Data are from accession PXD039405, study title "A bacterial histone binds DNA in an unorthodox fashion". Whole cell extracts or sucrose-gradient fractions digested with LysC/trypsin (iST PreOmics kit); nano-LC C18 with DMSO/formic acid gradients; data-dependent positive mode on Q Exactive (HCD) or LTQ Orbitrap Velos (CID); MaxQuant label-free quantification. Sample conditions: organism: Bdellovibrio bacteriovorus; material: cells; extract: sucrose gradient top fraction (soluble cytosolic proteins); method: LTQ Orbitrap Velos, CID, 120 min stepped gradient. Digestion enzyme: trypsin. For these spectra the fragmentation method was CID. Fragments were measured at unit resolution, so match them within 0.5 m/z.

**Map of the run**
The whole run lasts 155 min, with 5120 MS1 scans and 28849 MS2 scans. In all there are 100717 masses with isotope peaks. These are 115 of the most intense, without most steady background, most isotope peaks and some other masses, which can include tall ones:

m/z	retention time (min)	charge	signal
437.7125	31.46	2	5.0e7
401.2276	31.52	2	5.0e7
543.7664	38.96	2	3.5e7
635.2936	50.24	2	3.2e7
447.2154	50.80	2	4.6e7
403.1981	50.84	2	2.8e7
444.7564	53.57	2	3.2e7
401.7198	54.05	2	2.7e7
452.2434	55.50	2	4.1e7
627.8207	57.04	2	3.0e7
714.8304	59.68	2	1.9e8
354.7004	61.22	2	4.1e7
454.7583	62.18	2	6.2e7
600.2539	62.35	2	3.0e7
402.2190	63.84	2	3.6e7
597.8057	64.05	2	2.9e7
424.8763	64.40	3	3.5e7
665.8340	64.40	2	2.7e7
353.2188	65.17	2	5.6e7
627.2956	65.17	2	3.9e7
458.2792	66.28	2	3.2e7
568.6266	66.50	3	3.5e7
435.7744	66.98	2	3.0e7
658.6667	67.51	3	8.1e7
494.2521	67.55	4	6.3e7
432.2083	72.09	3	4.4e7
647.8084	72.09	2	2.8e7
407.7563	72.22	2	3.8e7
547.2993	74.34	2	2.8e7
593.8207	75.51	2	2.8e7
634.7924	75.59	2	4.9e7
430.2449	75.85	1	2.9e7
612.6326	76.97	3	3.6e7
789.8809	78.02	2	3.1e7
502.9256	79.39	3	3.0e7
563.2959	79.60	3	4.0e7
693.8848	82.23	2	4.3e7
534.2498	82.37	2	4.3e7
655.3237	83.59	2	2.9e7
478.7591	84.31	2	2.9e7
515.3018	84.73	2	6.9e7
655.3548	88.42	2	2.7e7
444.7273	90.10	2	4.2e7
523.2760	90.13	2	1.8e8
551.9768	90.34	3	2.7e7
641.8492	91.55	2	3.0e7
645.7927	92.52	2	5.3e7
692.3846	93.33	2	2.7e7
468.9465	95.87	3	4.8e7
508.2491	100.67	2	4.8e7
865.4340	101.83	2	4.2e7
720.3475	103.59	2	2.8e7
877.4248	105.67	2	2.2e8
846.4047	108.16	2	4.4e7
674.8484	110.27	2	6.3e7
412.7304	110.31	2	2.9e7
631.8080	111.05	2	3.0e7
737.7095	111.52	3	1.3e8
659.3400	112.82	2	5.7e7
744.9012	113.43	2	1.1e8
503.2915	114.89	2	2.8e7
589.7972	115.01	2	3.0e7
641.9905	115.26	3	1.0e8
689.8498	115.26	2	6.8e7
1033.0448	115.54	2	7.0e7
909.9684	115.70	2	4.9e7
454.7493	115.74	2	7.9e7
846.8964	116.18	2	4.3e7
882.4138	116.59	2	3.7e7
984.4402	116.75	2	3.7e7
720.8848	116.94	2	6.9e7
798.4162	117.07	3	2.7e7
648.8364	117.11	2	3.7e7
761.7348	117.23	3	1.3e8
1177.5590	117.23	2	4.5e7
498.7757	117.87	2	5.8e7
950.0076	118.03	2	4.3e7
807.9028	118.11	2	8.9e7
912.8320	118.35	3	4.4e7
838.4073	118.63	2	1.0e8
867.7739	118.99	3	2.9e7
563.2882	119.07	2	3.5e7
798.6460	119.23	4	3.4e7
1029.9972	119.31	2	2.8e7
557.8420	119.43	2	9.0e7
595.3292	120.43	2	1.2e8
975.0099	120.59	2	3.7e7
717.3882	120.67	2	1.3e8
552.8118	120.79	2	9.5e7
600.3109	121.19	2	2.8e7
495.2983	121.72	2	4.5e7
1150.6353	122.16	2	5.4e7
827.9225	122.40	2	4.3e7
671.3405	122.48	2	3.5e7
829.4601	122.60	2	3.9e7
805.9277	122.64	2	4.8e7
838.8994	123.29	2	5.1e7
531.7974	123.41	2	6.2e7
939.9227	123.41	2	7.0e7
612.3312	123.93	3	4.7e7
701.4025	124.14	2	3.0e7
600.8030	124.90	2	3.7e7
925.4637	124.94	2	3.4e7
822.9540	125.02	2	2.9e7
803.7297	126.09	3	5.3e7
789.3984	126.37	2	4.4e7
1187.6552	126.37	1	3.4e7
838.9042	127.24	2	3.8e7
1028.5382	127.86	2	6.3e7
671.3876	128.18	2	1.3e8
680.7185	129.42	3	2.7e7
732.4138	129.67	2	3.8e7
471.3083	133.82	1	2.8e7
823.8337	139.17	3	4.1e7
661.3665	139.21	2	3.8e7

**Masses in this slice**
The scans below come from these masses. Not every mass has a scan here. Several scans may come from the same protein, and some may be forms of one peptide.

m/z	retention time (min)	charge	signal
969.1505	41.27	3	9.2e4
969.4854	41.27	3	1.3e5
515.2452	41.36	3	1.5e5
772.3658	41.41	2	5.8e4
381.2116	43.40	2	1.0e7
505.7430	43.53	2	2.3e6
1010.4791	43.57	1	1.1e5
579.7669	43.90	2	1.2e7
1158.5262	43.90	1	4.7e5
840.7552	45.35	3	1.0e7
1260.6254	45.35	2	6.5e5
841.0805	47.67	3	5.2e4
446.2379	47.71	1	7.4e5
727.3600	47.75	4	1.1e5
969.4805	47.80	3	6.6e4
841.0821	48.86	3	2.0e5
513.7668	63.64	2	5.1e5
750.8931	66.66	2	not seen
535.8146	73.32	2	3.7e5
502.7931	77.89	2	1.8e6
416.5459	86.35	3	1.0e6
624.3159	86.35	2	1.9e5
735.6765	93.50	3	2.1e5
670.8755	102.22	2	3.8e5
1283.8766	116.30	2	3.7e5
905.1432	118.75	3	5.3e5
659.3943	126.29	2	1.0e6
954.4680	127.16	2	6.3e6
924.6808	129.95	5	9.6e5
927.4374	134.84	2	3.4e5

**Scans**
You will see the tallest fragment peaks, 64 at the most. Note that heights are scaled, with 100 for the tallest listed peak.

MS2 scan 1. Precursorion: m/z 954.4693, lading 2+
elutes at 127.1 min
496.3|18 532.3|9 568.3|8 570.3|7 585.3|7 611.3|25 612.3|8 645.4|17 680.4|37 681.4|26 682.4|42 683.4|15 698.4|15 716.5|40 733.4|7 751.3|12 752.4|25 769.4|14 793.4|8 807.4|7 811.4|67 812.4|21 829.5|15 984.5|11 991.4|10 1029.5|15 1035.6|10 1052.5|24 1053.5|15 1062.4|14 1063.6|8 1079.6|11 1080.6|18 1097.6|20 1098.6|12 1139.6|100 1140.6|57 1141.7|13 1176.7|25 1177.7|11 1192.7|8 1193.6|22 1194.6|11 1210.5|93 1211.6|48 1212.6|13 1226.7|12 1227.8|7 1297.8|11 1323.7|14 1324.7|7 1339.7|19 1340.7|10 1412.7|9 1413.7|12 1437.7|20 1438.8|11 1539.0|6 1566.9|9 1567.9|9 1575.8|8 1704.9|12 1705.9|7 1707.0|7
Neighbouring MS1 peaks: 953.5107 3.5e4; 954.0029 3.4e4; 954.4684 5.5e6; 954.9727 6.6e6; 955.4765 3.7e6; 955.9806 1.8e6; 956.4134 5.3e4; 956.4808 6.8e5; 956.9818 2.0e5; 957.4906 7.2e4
Best match: ELVENLASQIEADYEGK - 0.99
Peak assignments:
y4 496.3
b5-NH3 568.3
y10++ 570.3
b5 585.3
y5 611.3
y5 isotope 612.3
b6-H2O 680.4
y6 682.4
y6 isotope 683.4
b6 698.4
b7-H2O 751.3
b7-NH3 752.4
b7 769.4
y7-H2O 793.4
y7 811.4
y7 isotope 812.4
b9 984.5
y9-NH3 1035.6
y9 1052.5
y9 isotope 1053.5
b10-H2O 1079.6
b10-NH3 1080.6
b10 1097.6
b10 isotope 1098.6
y10 1139.6
y10 isotope 1140.6
y11-H2O 1192.7
y11-NH3 1193.6
y11-NH3 isotope 1194.6
y11 1210.5
y11 isotope 1211.6
b11 1226.7
b11 isotope 1227.8
b12 1297.8
y12 1323.7
y12 isotope 1324.7
b13 1412.7
y13 1437.7
y13 isotope 1438.8
y14 1566.9
y14 isotope 1567.9
b14 1575.8
b15 1704.9
b15 isotope 1705.9

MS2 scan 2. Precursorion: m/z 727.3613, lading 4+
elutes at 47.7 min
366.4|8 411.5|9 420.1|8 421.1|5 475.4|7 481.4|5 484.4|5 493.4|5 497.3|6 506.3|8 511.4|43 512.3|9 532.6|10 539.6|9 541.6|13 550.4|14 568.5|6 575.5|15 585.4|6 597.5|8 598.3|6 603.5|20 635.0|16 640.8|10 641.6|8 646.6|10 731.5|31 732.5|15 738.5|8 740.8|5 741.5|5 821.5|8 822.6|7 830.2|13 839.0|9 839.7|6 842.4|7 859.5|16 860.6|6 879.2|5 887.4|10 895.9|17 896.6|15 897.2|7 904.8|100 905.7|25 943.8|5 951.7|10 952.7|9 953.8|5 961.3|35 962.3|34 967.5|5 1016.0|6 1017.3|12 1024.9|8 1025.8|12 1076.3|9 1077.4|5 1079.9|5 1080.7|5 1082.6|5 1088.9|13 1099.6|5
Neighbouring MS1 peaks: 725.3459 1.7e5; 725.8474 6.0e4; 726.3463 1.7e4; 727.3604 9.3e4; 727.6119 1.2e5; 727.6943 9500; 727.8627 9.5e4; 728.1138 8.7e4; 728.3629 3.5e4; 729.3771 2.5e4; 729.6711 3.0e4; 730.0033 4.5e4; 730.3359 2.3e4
Best match: no peptide assigned

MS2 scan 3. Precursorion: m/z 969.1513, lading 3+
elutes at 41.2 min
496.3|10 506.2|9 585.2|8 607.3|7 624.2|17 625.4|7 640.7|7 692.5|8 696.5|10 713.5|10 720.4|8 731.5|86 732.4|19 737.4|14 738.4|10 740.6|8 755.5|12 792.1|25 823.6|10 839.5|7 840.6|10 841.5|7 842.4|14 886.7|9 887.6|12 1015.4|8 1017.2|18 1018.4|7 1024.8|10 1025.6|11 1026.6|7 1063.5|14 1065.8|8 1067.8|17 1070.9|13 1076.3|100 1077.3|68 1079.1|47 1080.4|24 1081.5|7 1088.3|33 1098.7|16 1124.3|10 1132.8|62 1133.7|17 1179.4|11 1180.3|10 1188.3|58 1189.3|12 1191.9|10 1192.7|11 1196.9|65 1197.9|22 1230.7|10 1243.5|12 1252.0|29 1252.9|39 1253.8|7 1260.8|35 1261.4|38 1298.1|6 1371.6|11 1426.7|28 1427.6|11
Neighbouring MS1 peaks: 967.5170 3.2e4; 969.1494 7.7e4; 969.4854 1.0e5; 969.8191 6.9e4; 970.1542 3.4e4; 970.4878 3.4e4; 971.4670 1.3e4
Best match: EAK(+57.02)QQITQNPQRPVNEQQPQTEEK - 0.35
Peak assignments:
b4-H2O 496.3
y4 506.2
b16+++ 640.7
y6-H2O 713.5
y6 731.5
y6 isotope 732.4
b12++ 740.6
b6 755.5
y13++ 792.1
b7-NH3 839.5
y7-NH3 842.4
b15-H2O++ 886.7
y17++ 1025.6
y18++ 1076.3
b18-H2O++ 1079.1
b18++ 1088.3
b9 1098.7
y19++ 1132.8
b20-H2O++ 1191.9
y20++ 1196.9
y10 1230.7
y21++ 1260.8
y12 1426.7
y12 isotope 1427.6

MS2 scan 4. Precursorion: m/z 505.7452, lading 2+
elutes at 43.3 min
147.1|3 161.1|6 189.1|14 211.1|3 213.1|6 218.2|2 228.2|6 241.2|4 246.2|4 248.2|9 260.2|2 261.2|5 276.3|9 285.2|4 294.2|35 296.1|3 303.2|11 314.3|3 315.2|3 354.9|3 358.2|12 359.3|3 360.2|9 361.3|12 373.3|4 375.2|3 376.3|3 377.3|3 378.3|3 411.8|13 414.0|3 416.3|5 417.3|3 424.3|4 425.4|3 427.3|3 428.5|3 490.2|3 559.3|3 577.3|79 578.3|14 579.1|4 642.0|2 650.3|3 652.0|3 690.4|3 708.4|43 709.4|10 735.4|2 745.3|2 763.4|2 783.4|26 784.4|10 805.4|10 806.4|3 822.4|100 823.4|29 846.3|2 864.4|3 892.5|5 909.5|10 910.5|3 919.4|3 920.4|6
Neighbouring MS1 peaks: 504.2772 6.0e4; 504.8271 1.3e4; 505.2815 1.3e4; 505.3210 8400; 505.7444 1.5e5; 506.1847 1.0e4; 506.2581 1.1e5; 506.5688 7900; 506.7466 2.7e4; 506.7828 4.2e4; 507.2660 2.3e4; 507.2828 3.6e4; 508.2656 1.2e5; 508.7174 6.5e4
Best match: TSNMSELTK - 0.99
Peak assignments:
y1 147.1
a2 161.1
b2 189.1
y2 248.2
b3-H2O 285.2
b3 303.2
y3 361.3
y7++ 411.8
y4 490.2
y5-H2O 559.3
y5 577.3
y5 isotope 578.3
b6 650.3
y6-H2O 690.4
y6 708.4
y6 isotope 709.4
a7 735.4
b7-H2O 745.3
b7 763.4
y7-NH3 805.4
y7-NH3 isotope 806.4
y7 822.4
y7 isotope 823.4
b8-H2O 846.3
b8 864.4
y8-NH3 892.5
y8 909.5
y8 isotope 910.5

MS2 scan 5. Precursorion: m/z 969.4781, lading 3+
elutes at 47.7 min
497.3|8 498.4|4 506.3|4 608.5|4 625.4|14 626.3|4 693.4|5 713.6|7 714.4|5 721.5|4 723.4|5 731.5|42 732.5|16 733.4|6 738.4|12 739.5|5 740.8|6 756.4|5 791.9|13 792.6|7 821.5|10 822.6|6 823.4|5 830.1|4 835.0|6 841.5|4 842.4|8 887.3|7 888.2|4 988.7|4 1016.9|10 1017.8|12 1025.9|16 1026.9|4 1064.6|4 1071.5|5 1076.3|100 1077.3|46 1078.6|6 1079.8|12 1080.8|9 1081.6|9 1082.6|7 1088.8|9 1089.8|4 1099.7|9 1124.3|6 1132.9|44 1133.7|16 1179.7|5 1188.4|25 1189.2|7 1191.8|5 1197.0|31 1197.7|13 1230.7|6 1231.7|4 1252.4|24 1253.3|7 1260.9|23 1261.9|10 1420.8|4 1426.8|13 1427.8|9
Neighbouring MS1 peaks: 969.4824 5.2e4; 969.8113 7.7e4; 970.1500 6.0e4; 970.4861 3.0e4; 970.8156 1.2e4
Best match: EAK(+58.01)QQITQNPQRPVNEQQPQTEEK - 0.35
Peak assignments:
b4-H2O 497.3
y4 506.3
b5-H2O 625.4
y6 731.5
y6 isotope 732.5
b6-H2O 738.4
b6 756.4
y13++ 791.9
y7-H2O 841.5
y17++ 1025.9
y18++ 1076.3
b18-H2O++ 1079.8
b9-H2O 1081.6
b18++ 1088.8
b9 1099.7
y19++ 1132.9
b10-NH3 1179.7
y20++ 1197.0
y10 1230.7
y10 isotope 1231.7
y21++ 1260.9
y12 1426.8
y12 isotope 1427.8

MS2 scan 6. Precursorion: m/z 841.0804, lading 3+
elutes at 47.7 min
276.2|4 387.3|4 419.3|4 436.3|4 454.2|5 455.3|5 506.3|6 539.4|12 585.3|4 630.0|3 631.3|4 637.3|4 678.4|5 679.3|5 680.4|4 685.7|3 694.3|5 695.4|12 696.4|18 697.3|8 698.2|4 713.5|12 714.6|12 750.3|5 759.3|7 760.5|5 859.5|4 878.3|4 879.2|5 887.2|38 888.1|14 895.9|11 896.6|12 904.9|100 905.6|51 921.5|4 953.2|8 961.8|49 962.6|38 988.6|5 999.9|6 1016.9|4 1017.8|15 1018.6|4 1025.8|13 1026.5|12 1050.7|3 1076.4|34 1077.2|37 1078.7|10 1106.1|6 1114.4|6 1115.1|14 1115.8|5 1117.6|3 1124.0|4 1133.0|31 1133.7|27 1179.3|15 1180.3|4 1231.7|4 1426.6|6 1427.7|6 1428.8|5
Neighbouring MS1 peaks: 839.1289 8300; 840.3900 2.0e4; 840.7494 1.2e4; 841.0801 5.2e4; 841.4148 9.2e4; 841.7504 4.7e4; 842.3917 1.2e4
Best match: QQITQNPQRPVNEQ(+0.98)QPQTEEK - 0.70; QQITQNPQRPVNEQQ(+0.98)PQTEEK - 0.10; QQITQNPQRPVN(+0.98)EQQPQTEEK - 0.10; QQITQNPQRPVNEQQPQ(+0.98)TEEK - 0.05
Peak assignments under the best match:
y2 276.2
b4-NH3 454.2
y4 506.3
b6-H2O 695.4
b6-NH3 696.4
b6-NH3 isotope 697.3
b6 713.5
y7 859.5
b15-H2O++ 887.2
b15++ or y15-H2O++ 895.9
y15++ 904.9
b8-NH3 921.5
y16++ 961.8
y8 988.6
y17-NH3++ 1017.8
y17++ 1025.8
y18++ 1076.4
y9 1117.6
y19++ 1133.0
b20-H2O++ 1179.3
y10 1231.7
y12 1427.7
y12 isotope 1428.8

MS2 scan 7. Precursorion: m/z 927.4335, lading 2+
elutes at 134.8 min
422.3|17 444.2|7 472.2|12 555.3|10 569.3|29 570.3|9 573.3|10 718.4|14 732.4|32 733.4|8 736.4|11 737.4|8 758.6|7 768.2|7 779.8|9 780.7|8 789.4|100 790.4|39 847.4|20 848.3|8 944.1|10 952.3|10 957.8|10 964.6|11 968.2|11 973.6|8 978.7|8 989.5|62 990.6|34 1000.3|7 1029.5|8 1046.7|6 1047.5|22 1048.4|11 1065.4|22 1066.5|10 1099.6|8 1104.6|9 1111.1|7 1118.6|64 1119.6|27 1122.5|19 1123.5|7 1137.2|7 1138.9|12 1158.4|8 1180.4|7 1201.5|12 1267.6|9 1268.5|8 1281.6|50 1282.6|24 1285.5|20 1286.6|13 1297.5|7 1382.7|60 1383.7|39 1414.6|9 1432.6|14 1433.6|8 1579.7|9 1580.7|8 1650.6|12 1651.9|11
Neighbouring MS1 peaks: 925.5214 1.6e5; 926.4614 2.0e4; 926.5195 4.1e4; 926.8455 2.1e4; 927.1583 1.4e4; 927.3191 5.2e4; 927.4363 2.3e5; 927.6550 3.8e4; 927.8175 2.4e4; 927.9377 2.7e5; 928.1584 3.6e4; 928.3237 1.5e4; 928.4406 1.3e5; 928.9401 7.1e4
Best match: DADGLTYESLGYFFAGK - 0.99
Peak assignments:
y4 422.3
a5 444.2
b5 472.2
b6-H2O 555.3
y5 569.3
y5 isotope 570.3
b6 573.3
b7-H2O 718.4
y6 732.4
y6 isotope 733.4
b7 736.4
y7 789.4
y7 isotope 790.4
b8-H2O 847.4
b8-H2O isotope 848.3
b9 952.3
y9 989.5
y9 isotope 990.6
b10-H2O 1047.5
b10-H2O isotope 1048.4
b10 1065.4
b10 isotope 1066.5
b11-H2O 1104.6
y10 1118.6
y10 isotope 1119.6
b11 1122.5
b11 isotope 1123.5
b12-H2O 1267.6
y11 1281.6
y11 isotope 1282.6
b12 1285.5
b12 isotope 1286.6
y12 1382.7
y12 isotope 1383.7
b13-H2O 1414.6
b13 1432.6
b13 isotope 1433.6
b14 1579.7
b14 isotope 1580.7

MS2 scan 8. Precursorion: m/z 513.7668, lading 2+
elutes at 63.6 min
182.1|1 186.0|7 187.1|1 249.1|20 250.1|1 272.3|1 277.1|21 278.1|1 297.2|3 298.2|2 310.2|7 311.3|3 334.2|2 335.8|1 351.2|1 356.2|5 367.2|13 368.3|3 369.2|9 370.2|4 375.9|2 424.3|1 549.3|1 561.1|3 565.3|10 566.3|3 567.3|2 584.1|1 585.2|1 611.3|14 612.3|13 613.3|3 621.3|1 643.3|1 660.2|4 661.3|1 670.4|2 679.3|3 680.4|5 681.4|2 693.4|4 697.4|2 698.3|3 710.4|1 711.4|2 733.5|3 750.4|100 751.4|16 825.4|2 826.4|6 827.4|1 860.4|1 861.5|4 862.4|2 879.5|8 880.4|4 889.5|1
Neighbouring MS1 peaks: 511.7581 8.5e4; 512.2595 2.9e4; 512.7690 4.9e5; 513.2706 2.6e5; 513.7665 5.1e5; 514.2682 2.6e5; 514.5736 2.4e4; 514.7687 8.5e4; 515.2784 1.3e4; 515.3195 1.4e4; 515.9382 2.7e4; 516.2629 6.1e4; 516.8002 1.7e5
Best match: FEGQVVGYK - 0.99
Peak assignments:
a2 249.1
b2 277.1
y2 310.2
y3 367.2
y3 isotope 368.3
y5 565.3
y5 isotope 566.3
b6 660.2
b6 isotope 661.3
y6 693.4
y7-NH3 733.5
y7 750.4
y7 isotope 751.4
y8-H2O 861.5
y8 879.5
b8 880.4

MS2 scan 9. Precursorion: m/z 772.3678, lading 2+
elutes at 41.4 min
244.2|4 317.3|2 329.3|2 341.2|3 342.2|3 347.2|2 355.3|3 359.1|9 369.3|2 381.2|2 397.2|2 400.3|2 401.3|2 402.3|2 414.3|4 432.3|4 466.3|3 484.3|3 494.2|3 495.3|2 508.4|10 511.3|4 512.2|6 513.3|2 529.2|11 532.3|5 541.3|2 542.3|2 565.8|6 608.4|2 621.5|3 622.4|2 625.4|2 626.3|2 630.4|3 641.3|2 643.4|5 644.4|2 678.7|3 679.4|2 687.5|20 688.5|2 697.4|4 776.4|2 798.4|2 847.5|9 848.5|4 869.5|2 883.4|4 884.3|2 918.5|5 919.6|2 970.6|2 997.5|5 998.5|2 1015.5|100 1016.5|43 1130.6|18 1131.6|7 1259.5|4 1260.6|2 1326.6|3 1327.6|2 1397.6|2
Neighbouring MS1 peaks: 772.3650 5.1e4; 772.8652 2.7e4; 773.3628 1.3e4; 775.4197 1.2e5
Best match: GLNEDPAADEK(+57.02)EAK - 0.90
Peak assignments:
y3 347.2
b4-NH3 397.2
b4 414.3
y9++ 508.4
b5-H2O 511.3
b5-NH3 512.2
b5-NH3 isotope 513.3
b5 529.2
y4 532.3
y10++ 565.8
b6 626.3
y11++ 630.4
y5-H2O 643.4
b7-H2O 679.4
y12++ 687.5
b7 697.4
y6 776.4
y7 847.5
y7 isotope 848.5
b9 883.4
b9 isotope 884.3
y8 918.5
y8 isotope 919.6
y9-H2O 997.5
y9 1015.5
y9 isotope 1016.5
y10 1130.6
y10 isotope 1131.6
y11 1259.5
y11 isotope 1260.6
b12 1326.6
b12 isotope 1327.6

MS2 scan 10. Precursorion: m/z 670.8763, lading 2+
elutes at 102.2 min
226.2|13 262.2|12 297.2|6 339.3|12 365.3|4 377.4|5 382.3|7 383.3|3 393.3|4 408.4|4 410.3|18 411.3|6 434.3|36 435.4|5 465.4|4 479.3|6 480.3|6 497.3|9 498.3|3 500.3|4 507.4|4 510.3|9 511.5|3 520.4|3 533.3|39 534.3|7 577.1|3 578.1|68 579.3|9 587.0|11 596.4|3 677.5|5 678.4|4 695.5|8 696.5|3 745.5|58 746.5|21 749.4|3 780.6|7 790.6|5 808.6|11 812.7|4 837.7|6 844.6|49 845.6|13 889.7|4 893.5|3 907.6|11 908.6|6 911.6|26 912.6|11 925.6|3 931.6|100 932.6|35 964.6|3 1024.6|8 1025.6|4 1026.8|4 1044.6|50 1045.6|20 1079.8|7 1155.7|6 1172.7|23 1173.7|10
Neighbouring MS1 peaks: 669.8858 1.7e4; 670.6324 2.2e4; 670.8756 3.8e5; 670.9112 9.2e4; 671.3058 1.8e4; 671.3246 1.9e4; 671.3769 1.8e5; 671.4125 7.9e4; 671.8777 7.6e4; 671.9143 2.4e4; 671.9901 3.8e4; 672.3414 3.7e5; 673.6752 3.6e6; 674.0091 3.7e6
Best match: APQLSVVIVGDDK - 0.99
Peak assignments:
y2 262.2
b3 297.2
a4 382.3
b4-NH3 393.3
b4 410.3
b4 isotope 411.3
y4 434.3
y4 isotope 435.4
b5-H2O 479.3
b5 497.3
b5 isotope 498.3
y5 533.3
y5 isotope 534.3
y11++ 587.0
b6 596.4
b7-H2O 677.5
b7 695.5
b7 isotope 696.5
y7 745.5
y7 isotope 746.5
a8 780.6
b8-H2O 790.6
b8 808.6
y8 844.6
y8 isotope 845.6
b9-H2O 889.7
b9 907.6
b9 isotope 908.6
y9 931.6
y9 isotope 932.6
b10 964.6
y10 1044.6
y10 isotope 1045.6
b11 1079.8
y11-NH3 1155.7
y11 1172.7
y11 isotope 1173.7

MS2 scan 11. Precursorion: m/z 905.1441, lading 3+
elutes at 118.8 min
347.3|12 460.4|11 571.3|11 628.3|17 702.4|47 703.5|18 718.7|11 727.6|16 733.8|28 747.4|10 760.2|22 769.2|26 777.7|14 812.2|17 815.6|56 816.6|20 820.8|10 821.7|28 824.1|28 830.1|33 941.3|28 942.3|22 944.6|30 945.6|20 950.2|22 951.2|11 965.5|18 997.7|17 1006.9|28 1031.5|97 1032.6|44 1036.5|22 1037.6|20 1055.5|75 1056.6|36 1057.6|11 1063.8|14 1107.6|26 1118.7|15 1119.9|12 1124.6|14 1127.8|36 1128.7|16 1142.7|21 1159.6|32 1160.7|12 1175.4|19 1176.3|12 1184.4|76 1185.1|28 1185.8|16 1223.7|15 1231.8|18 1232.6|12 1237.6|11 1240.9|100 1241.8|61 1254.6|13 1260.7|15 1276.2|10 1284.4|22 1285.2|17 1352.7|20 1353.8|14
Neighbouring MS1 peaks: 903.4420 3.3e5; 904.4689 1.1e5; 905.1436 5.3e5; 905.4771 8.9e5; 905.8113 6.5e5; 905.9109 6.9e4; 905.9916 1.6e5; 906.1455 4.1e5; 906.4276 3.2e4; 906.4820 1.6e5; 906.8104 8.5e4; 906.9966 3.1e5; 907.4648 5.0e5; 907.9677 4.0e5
Best match: IGMTSTIHTLPAETTQSELNQILSK - 0.99
Peak assignments:
y3 347.3
y4 460.4
y5-NH3 571.3
y6 702.4
y6 isotope 703.5
b14++ 727.6
y7 815.6
y7 isotope 816.6
y15++ 830.1
y8 944.6
y8 isotope 945.6
b18++ 950.2
b19++ 1006.9
y9 1031.5
y9 isotope 1032.6
b10 1055.5
b10 isotope 1056.6
b20++ 1063.8
b21-H2O++ 1118.7
a11 1124.6
b21++ 1127.8
y10-NH3 1142.7
y10 1159.6
y10 isotope 1160.7
b22++ 1184.4
b12 1223.7
b23-H2O++ 1231.8
b23++ 1240.9
y11 1260.7
b24++ 1284.4
b13 1352.7
b13 isotope 1353.8

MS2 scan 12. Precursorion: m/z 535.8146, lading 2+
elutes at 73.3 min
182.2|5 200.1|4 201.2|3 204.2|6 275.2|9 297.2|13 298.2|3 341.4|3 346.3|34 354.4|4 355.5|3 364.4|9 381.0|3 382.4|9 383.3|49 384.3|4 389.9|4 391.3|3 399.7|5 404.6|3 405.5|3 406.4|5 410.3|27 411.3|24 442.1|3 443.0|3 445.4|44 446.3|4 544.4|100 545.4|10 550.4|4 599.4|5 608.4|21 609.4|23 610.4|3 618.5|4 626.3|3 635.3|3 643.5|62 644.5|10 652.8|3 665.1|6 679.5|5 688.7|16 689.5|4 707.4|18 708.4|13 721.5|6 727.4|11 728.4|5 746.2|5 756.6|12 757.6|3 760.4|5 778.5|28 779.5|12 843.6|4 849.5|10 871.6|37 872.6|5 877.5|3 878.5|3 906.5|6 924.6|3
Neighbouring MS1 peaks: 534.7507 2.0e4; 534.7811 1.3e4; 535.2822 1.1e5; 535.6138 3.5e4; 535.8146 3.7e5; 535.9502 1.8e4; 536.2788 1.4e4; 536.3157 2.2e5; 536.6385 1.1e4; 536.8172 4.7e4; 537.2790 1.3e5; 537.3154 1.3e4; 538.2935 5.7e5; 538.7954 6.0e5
Best match: QADLVVVAAGK - 0.99
Peak assignments:
b2-H2O 182.2
b2 200.1
y2 204.2
y3 275.2
b3-H2O 297.2
y4 346.3
b4-H2O 410.3
y5 445.4
y5 isotope 446.3
y6 544.4
y6 isotope 545.4
b6-H2O 608.4
b6-NH3 609.4
b6-NH3 isotope 610.4
y7 643.5
y7 isotope 644.5
b7-H2O 707.4
y8 756.6
y8 isotope 757.6
b8-H2O 778.5
b9-H2O 849.5
y9 871.6
y9 isotope 872.6
b10-H2O 906.5

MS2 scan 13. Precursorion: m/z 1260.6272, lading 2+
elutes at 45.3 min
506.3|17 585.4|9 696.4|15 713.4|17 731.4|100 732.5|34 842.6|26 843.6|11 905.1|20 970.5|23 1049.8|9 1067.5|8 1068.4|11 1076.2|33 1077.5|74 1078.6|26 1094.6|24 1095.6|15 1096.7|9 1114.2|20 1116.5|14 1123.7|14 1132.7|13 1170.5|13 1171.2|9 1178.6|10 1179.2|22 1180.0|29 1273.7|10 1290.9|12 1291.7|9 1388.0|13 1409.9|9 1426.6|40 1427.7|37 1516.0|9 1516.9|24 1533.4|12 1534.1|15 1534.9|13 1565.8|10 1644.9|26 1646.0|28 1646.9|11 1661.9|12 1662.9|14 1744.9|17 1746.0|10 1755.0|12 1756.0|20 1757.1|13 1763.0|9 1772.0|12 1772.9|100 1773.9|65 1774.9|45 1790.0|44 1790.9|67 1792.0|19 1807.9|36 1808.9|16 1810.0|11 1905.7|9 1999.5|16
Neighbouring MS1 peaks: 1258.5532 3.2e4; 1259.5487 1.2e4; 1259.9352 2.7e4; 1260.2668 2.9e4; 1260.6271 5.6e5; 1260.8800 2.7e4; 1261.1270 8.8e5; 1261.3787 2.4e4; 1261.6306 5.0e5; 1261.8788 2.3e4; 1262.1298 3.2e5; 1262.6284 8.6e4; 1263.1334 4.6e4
Best match: QQITQNPQRPVNEQQPQTEEK - 0.99
Peak assignments:
y4 506.3
b6-NH3 696.4
b6 713.4
y6 731.4
y6 isotope 732.5
y8-NH3 970.5
y18++ 1076.2
b9 1094.6
b9 isotope 1095.6
y9 1116.5
y19++ 1132.7
b11-NH3 1273.7
y12 1426.6
y12 isotope 1427.7
b13-NH3 1516.9
y13-NH3 1565.8
b14-NH3 1644.9
b14-NH3 isotope 1646.0
b14 1661.9
b14 isotope 1662.9
b15-H2O 1772.0
b15-NH3 1772.9
b15-NH3 isotope 1773.9
b15 1790.0
y15 1807.9
y15 isotope 1808.9

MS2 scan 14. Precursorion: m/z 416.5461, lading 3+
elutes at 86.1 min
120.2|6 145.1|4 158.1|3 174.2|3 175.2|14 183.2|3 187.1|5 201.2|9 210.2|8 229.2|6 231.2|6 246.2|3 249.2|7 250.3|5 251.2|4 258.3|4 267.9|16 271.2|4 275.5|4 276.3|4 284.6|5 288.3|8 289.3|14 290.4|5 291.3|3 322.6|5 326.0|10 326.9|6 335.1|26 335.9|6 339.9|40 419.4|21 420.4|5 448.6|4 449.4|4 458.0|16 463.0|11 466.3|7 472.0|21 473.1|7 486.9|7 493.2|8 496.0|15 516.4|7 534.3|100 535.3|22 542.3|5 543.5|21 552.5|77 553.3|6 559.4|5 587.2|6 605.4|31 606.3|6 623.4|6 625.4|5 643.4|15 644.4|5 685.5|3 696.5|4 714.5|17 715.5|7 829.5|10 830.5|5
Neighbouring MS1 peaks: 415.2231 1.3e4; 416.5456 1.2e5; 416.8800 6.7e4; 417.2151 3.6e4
Best match: GSIHFTADLMR - 0.99
Peak assignments:
F immonium 120.2
b2 145.1
y1-NH3 158.1
y1 175.2
y3++ 210.2
b3 258.3
y4++ 267.9
y2-NH3 289.3
y3 419.4
y3 isotope 420.4
b9-H2O++ 463.0
b9++ 472.0
y8++ 496.0
y4 534.3
y4 isotope 535.3
b5 542.3
y9-H2O++ 543.5
y9++ 552.5
y5 605.4
y5 isotope 606.3
b6-H2O 625.4
b6 643.4
b6 isotope 644.4
b7 714.5
b7 isotope 715.5
b8 829.5
b8 isotope 830.5

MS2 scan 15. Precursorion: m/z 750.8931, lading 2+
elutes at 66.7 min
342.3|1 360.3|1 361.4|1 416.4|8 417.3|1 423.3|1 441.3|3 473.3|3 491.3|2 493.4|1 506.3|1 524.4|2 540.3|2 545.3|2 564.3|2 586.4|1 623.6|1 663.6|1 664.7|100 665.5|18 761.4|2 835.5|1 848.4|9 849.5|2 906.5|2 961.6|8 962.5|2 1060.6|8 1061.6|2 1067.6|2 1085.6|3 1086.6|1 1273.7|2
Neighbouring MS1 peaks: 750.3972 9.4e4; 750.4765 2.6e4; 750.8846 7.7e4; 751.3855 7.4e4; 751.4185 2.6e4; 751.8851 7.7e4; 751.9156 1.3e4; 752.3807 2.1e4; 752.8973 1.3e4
Best match: VQNVVISESEPGSR - 0.90
Peak assignments:
y4 416.4
y4 isotope 417.3
b4 441.3
y5 545.3
y8 848.4
y8 isotope 849.5
y9 961.6
y9 isotope 962.5
y10 1060.6
y10 isotope 1061.6
b10 1085.6
b10 isotope 1086.6

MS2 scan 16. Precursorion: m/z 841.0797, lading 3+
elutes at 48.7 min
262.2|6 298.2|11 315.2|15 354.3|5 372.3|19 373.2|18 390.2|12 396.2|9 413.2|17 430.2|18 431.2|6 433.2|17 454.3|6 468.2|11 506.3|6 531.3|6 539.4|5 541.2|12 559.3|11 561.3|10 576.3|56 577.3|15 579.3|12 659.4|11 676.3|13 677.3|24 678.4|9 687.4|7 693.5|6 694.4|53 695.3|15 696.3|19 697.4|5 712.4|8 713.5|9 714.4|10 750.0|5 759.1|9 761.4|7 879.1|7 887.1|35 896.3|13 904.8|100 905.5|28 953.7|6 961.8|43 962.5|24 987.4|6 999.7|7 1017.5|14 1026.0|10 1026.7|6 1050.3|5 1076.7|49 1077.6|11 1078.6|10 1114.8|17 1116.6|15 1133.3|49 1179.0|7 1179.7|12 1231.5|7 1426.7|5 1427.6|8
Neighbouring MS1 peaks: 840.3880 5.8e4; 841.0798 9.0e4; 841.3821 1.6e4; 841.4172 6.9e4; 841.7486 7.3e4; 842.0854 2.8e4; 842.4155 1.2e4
Against scan 13, this peptide measures about 0.98 Da heavier. Recurring here: that scan's y4, y9 and y18++.
Best match: QQITQNPQRPVN(+0.98)EQQPQTEEK - 0.80; QQITQNPQ(+0.98)RPVNEQQPQTEEK - 0.05; QQITQN(+0.98)PQRPVNEQQPQTEEK - 0.05
Peak assignments under the best match:
y7++ 430.2
b4-NH3 454.3
y4 506.3
b12-H2O++ 694.4
b6-NH3 696.3
b6-NH3 isotope 697.4
b6 or y6-H2O 713.5
y12++ or y6-NH3 714.4
b13-H2O++ 759.1
b15-H2O++ 887.1
b15++ or y15-H2O++ 896.3
y15++ 904.8
y16++ 961.8
y8 987.4
b17-H2O++ 999.7
y17++ 1026.0
y18++ 1076.7
b19-H2O++ 1114.8
y9 1116.6
y19++ 1133.3
b20-H2O++ 1179.0
y10 1231.5
y12 1427.6

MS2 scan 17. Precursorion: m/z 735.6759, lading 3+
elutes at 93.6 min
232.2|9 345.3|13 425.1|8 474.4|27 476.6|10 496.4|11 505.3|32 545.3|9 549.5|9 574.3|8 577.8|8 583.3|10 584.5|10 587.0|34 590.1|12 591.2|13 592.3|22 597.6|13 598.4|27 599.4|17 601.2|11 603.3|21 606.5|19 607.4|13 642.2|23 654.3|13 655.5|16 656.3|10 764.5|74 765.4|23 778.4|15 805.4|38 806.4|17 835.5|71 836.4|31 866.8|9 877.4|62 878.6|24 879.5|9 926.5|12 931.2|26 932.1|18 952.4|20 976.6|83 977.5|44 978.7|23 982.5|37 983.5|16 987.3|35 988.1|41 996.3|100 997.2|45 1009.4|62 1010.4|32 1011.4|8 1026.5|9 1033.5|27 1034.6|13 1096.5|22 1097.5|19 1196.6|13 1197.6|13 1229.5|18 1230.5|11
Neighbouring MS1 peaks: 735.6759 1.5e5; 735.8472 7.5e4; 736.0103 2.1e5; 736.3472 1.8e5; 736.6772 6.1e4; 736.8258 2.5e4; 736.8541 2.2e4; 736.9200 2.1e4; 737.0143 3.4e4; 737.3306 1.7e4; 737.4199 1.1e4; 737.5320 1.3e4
Best match: TIEDRYVVGYGM(+15.99)DSEELGR - 0.99
Peak assignments:
y2 232.2
y3 345.3
y4 474.4
y9-H2O++ 496.4
y9++ 505.3
y10++ 587.0
y5 603.3
y11-H2O++ 606.5
b6 778.4
y7 805.4
y7 isotope 806.4
b7 877.4
b7 isotope 878.6
y8 952.4
b8 976.6
b8 isotope 977.5
b17++ 987.3
y17++ 996.3
y9 1009.4
y9 isotope 1010.4
b9 1033.5
b9 isotope 1034.6
b10 1196.6
y11 1229.5
y11 isotope 1230.5

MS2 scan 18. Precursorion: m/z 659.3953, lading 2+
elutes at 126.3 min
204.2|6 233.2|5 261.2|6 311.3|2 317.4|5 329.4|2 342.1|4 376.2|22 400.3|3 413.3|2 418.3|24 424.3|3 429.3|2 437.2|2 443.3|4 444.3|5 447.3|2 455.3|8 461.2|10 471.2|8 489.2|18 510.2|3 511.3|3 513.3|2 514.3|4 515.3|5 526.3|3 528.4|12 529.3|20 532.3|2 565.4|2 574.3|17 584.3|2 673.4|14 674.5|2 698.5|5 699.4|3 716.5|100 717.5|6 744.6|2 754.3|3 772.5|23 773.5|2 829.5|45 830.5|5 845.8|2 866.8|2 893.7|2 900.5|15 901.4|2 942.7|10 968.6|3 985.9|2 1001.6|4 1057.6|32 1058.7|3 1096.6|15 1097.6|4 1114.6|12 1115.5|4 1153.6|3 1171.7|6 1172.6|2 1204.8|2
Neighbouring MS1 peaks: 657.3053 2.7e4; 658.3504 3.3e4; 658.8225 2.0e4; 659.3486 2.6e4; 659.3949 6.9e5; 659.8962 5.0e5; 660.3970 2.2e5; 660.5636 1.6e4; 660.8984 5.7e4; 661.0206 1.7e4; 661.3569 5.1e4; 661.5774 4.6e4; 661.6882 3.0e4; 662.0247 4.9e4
Best match: LFDLLAVQTIGK - 0.99
Peak assignments:
y2 204.2
a2 233.2
b2 261.2
y3 317.4
b3 376.2
y4-H2O 400.3
y4 418.3
a4 461.2
b4-H2O 471.2
b4 489.2
y5-H2O 528.4
y5-NH3 or y10++ 529.3
a5 574.3
b5-H2O 584.3
b6 673.4
b6 isotope 674.5
y7-H2O 698.5
y7 716.5
y7 isotope 717.5
b7 772.5
b7 isotope 773.5
y8 829.5
y8 isotope 830.5
b8 900.5
b8 isotope 901.4
y9 942.7
b9 1001.6
y10 1057.6
y10 isotope 1058.7
b10-H2O 1096.6
b10 1114.6
b10 isotope 1115.5
b11 1171.7
b11 isotope 1172.6

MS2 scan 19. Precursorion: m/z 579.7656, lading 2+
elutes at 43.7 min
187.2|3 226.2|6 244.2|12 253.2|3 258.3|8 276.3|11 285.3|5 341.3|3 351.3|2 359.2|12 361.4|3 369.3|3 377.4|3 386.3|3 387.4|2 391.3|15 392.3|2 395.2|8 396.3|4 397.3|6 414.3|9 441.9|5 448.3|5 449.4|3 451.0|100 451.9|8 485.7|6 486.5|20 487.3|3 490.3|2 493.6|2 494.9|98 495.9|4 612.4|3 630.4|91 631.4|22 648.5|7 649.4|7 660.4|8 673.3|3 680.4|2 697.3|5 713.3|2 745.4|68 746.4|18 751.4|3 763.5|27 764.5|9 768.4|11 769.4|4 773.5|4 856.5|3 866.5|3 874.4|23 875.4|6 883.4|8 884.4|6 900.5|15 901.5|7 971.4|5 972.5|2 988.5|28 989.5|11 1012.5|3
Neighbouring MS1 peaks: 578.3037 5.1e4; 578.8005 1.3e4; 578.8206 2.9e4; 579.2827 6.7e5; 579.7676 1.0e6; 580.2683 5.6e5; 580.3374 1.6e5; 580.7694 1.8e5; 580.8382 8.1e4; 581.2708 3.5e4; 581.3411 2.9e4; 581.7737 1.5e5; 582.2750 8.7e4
Compared with scan 9, the neutral mass is about 385.20 Da lighter. Shared peaks include scan 9's b4, b7 and b9. Shifted by that mass, divided by the ion's charge: that scan's y6 to 391.3 (y3 here), y9 to 630.4 (y6 here), y10 to 745.4 (y7 here), y11 to 874.4 (y8 here), y12++ to 494.9 (y9++ here).
Best match: GLNEDPAADEK - 0.99
Peak assignments:
y2-H2O or y5-H2O++ 258.3
y2 276.3
b3 285.3
a4 386.3
y3 391.3
y3 isotope 392.3
b4-NH3 397.3
b4 414.3
y9++ 494.9
y6-H2O 612.4
y6 630.4
y6 isotope 631.4
b7-NH3 680.4
b7 697.3
y7 745.4
y7 isotope 746.4
b8-NH3 751.4
b8 768.4
b8 isotope 769.4
y8-H2O 856.5
b9-NH3 866.5
y8 874.4
y8 isotope 875.4
b9 883.4
b9 isotope 884.4
y9-NH3 971.4
y9-NH3 isotope 972.5
y9 988.5
y9 isotope 989.5
b10 1012.5

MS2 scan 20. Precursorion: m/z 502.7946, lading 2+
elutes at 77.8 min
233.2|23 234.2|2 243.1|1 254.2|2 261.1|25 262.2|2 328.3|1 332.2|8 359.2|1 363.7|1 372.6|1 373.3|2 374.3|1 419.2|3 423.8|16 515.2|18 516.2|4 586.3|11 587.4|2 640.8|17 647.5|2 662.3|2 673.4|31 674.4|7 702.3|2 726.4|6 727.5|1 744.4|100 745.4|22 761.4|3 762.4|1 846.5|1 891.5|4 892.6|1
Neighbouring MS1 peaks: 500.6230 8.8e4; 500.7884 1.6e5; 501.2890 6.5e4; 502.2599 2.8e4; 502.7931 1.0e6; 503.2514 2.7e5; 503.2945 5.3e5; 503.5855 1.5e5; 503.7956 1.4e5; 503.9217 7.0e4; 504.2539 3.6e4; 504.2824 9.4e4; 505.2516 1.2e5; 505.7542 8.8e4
Best match: LFASAPASLK - 0.99
Peak assignments:
a2 233.2
b2 261.1
b3 332.2
b4 419.2
y5 515.2
y5 isotope 516.2
y6 586.3
y7 673.4
y7 isotope 674.4
y8-H2O 726.4
y8 744.4
b8 745.4
y9 891.5
y9 isotope 892.6

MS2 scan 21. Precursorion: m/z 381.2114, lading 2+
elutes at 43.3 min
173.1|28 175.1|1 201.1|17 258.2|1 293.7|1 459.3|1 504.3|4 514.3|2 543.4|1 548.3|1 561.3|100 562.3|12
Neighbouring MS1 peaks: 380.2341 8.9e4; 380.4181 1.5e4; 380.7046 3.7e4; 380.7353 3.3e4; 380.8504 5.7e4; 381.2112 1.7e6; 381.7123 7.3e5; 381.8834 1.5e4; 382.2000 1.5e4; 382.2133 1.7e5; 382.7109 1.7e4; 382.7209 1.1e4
Best match: SLGDITR - 0.45; SLGESIR - 0.25
Peak assignments under the best match:
a2 173.1
y1 175.1
b2 201.1
y4 504.3
y5 561.3
y5 isotope 562.3

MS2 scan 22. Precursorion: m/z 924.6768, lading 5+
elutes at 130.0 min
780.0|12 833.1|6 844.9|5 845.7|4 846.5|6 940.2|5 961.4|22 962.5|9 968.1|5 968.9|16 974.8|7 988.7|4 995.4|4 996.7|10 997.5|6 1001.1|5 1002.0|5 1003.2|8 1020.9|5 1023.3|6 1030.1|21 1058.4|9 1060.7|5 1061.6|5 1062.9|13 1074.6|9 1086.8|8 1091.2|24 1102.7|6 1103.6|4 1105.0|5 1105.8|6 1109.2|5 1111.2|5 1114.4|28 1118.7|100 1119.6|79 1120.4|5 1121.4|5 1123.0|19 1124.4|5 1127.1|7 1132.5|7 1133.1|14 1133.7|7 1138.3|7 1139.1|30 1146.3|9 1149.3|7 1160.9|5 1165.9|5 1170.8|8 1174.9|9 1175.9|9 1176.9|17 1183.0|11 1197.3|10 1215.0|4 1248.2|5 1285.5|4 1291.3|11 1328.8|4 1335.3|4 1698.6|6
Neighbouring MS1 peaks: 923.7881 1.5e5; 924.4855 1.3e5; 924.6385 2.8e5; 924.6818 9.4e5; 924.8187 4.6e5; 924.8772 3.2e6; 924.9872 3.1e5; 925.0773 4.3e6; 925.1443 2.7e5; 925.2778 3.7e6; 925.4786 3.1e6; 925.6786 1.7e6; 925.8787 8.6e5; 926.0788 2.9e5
Best match: no peptide assigned

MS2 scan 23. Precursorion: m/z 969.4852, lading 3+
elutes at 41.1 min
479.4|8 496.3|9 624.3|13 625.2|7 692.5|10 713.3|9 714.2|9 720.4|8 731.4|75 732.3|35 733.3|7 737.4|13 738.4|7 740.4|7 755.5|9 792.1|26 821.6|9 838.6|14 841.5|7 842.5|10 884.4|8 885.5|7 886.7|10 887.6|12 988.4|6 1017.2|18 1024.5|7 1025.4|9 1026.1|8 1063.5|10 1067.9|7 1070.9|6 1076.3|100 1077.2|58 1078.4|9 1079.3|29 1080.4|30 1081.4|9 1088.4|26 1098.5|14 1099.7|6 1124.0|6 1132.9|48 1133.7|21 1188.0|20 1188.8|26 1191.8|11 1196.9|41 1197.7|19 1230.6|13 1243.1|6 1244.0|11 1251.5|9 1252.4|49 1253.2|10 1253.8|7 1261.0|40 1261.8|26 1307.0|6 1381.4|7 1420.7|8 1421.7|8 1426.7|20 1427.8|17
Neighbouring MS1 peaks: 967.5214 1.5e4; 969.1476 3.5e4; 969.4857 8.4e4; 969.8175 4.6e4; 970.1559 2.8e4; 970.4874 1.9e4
Against scan 13, this peptide measures about 386.19 Da heavier. Recurring here: that scan's y6, y12, y18++ and y19++.
Best match: EAK(+58.01)QQITQNPQRPVNEQQPQTEEK - 0.70
Peak assignments:
y6 731.4
y6 isotope 732.3
y19+++ 755.5
y13++ 792.1
y7-H2O 841.5
y7-NH3 842.5
b17++ 1024.5
y17++ 1025.4
y18++ 1076.3
b18++ 1088.4
y9-H2O 1098.5
y19++ 1132.9
y20++ 1196.9
y10 1230.6
y21++ 1261.0
y12 1426.7
y12 isotope 1427.8

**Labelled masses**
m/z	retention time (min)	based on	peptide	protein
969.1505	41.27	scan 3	EAK(+57.02)QQITQNPQRPVNEQQPQTEEK (only a guess)	tatA, if the peptide is right
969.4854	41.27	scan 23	EAK(+58.01)QQITQNPQRPVNEQQPQTEEK (uncertain)	tatA, if the peptide is right
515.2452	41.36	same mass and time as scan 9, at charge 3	GLNEDPAADEK(+57.02)EAK	tatA
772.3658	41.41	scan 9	GLNEDPAADEK(+57.02)EAK	tatA
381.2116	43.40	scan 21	SLGDITR (only a guess)	-
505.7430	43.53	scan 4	TSNMSELTK	folD
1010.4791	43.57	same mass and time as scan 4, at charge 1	TSNMSELTK	folD
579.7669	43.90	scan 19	GLNEDPAADEK	tatA
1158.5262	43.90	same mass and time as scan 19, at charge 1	GLNEDPAADEK	tatA
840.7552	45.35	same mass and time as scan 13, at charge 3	QQITQNPQRPVNEQQPQTEEK	tatA
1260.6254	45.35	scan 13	QQITQNPQRPVNEQQPQTEEK	tatA
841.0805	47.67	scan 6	QQITQNPQRPVNEQ(+0.98)QPQTEEK (site uncertain)	tatA
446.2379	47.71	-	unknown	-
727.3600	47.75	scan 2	unknown	-
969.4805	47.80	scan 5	EAK(+58.01)QQITQNPQRPVNEQQPQTEEK (only a guess)	tatA, if the peptide is right
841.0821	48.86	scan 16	QQITQNPQRPVN(+0.98)EQQPQTEEK (site uncertain)	tatA
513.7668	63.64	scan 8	FEGQVVGYK	pilO
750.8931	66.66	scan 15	VQNVVISESEPGSR	pilO
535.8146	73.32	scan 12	QADLVVVAAGK	folD
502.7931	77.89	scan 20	LFASAPASLK	hprT
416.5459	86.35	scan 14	GSIHFTADLMR	hprT
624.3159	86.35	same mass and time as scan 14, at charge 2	GSIHFTADLMR	hprT
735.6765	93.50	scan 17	TIEDRYVVGYGM(+15.99)DSEELGR	hprT
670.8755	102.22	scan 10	APQLSVVIVGDDK	folD
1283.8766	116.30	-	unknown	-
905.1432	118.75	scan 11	IGMTSTIHTLPAETTQSELNQILSK	folD
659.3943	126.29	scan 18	LFDLLAVQTIGK	pilO
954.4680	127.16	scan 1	ELVENLASQIEADYEGK	hprT
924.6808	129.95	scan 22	unknown	-
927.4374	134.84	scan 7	DADGLTYESLGYFFAGK	folD

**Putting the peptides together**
- Scans 1, 14, 17 and 20: 4 peptides of Hypoxanthine phosphoribosyltransferase (hprT, Q6MRG3). These scans cover residues 19-35, 45-55, 112-121 and 144-162 of its 172 residues.
- Scans 4, 7, 10, 11 and 12: 5 peptides of Bifunctional protein FolD (folD, Q6MI74). These scans cover residues 32-44, 60-84, 118-134 and 192-211 of its 288 residues.
- Scans 6, 9, 13, 16 and 19: 3 peptides of Sec-independent protein translocase protein TatA (tatA, Q6MK41). These scans cover residues 41-75 of its 81 residues. Scans 3, 5 and 23 may belong here too.
- Scans 8, 15 and 18: 3 peptides of Pilus assembly protein PilO (pilO, Q6MPI8). These scans cover residues 4-15, 157-170 and 174-182 of its 197 residues.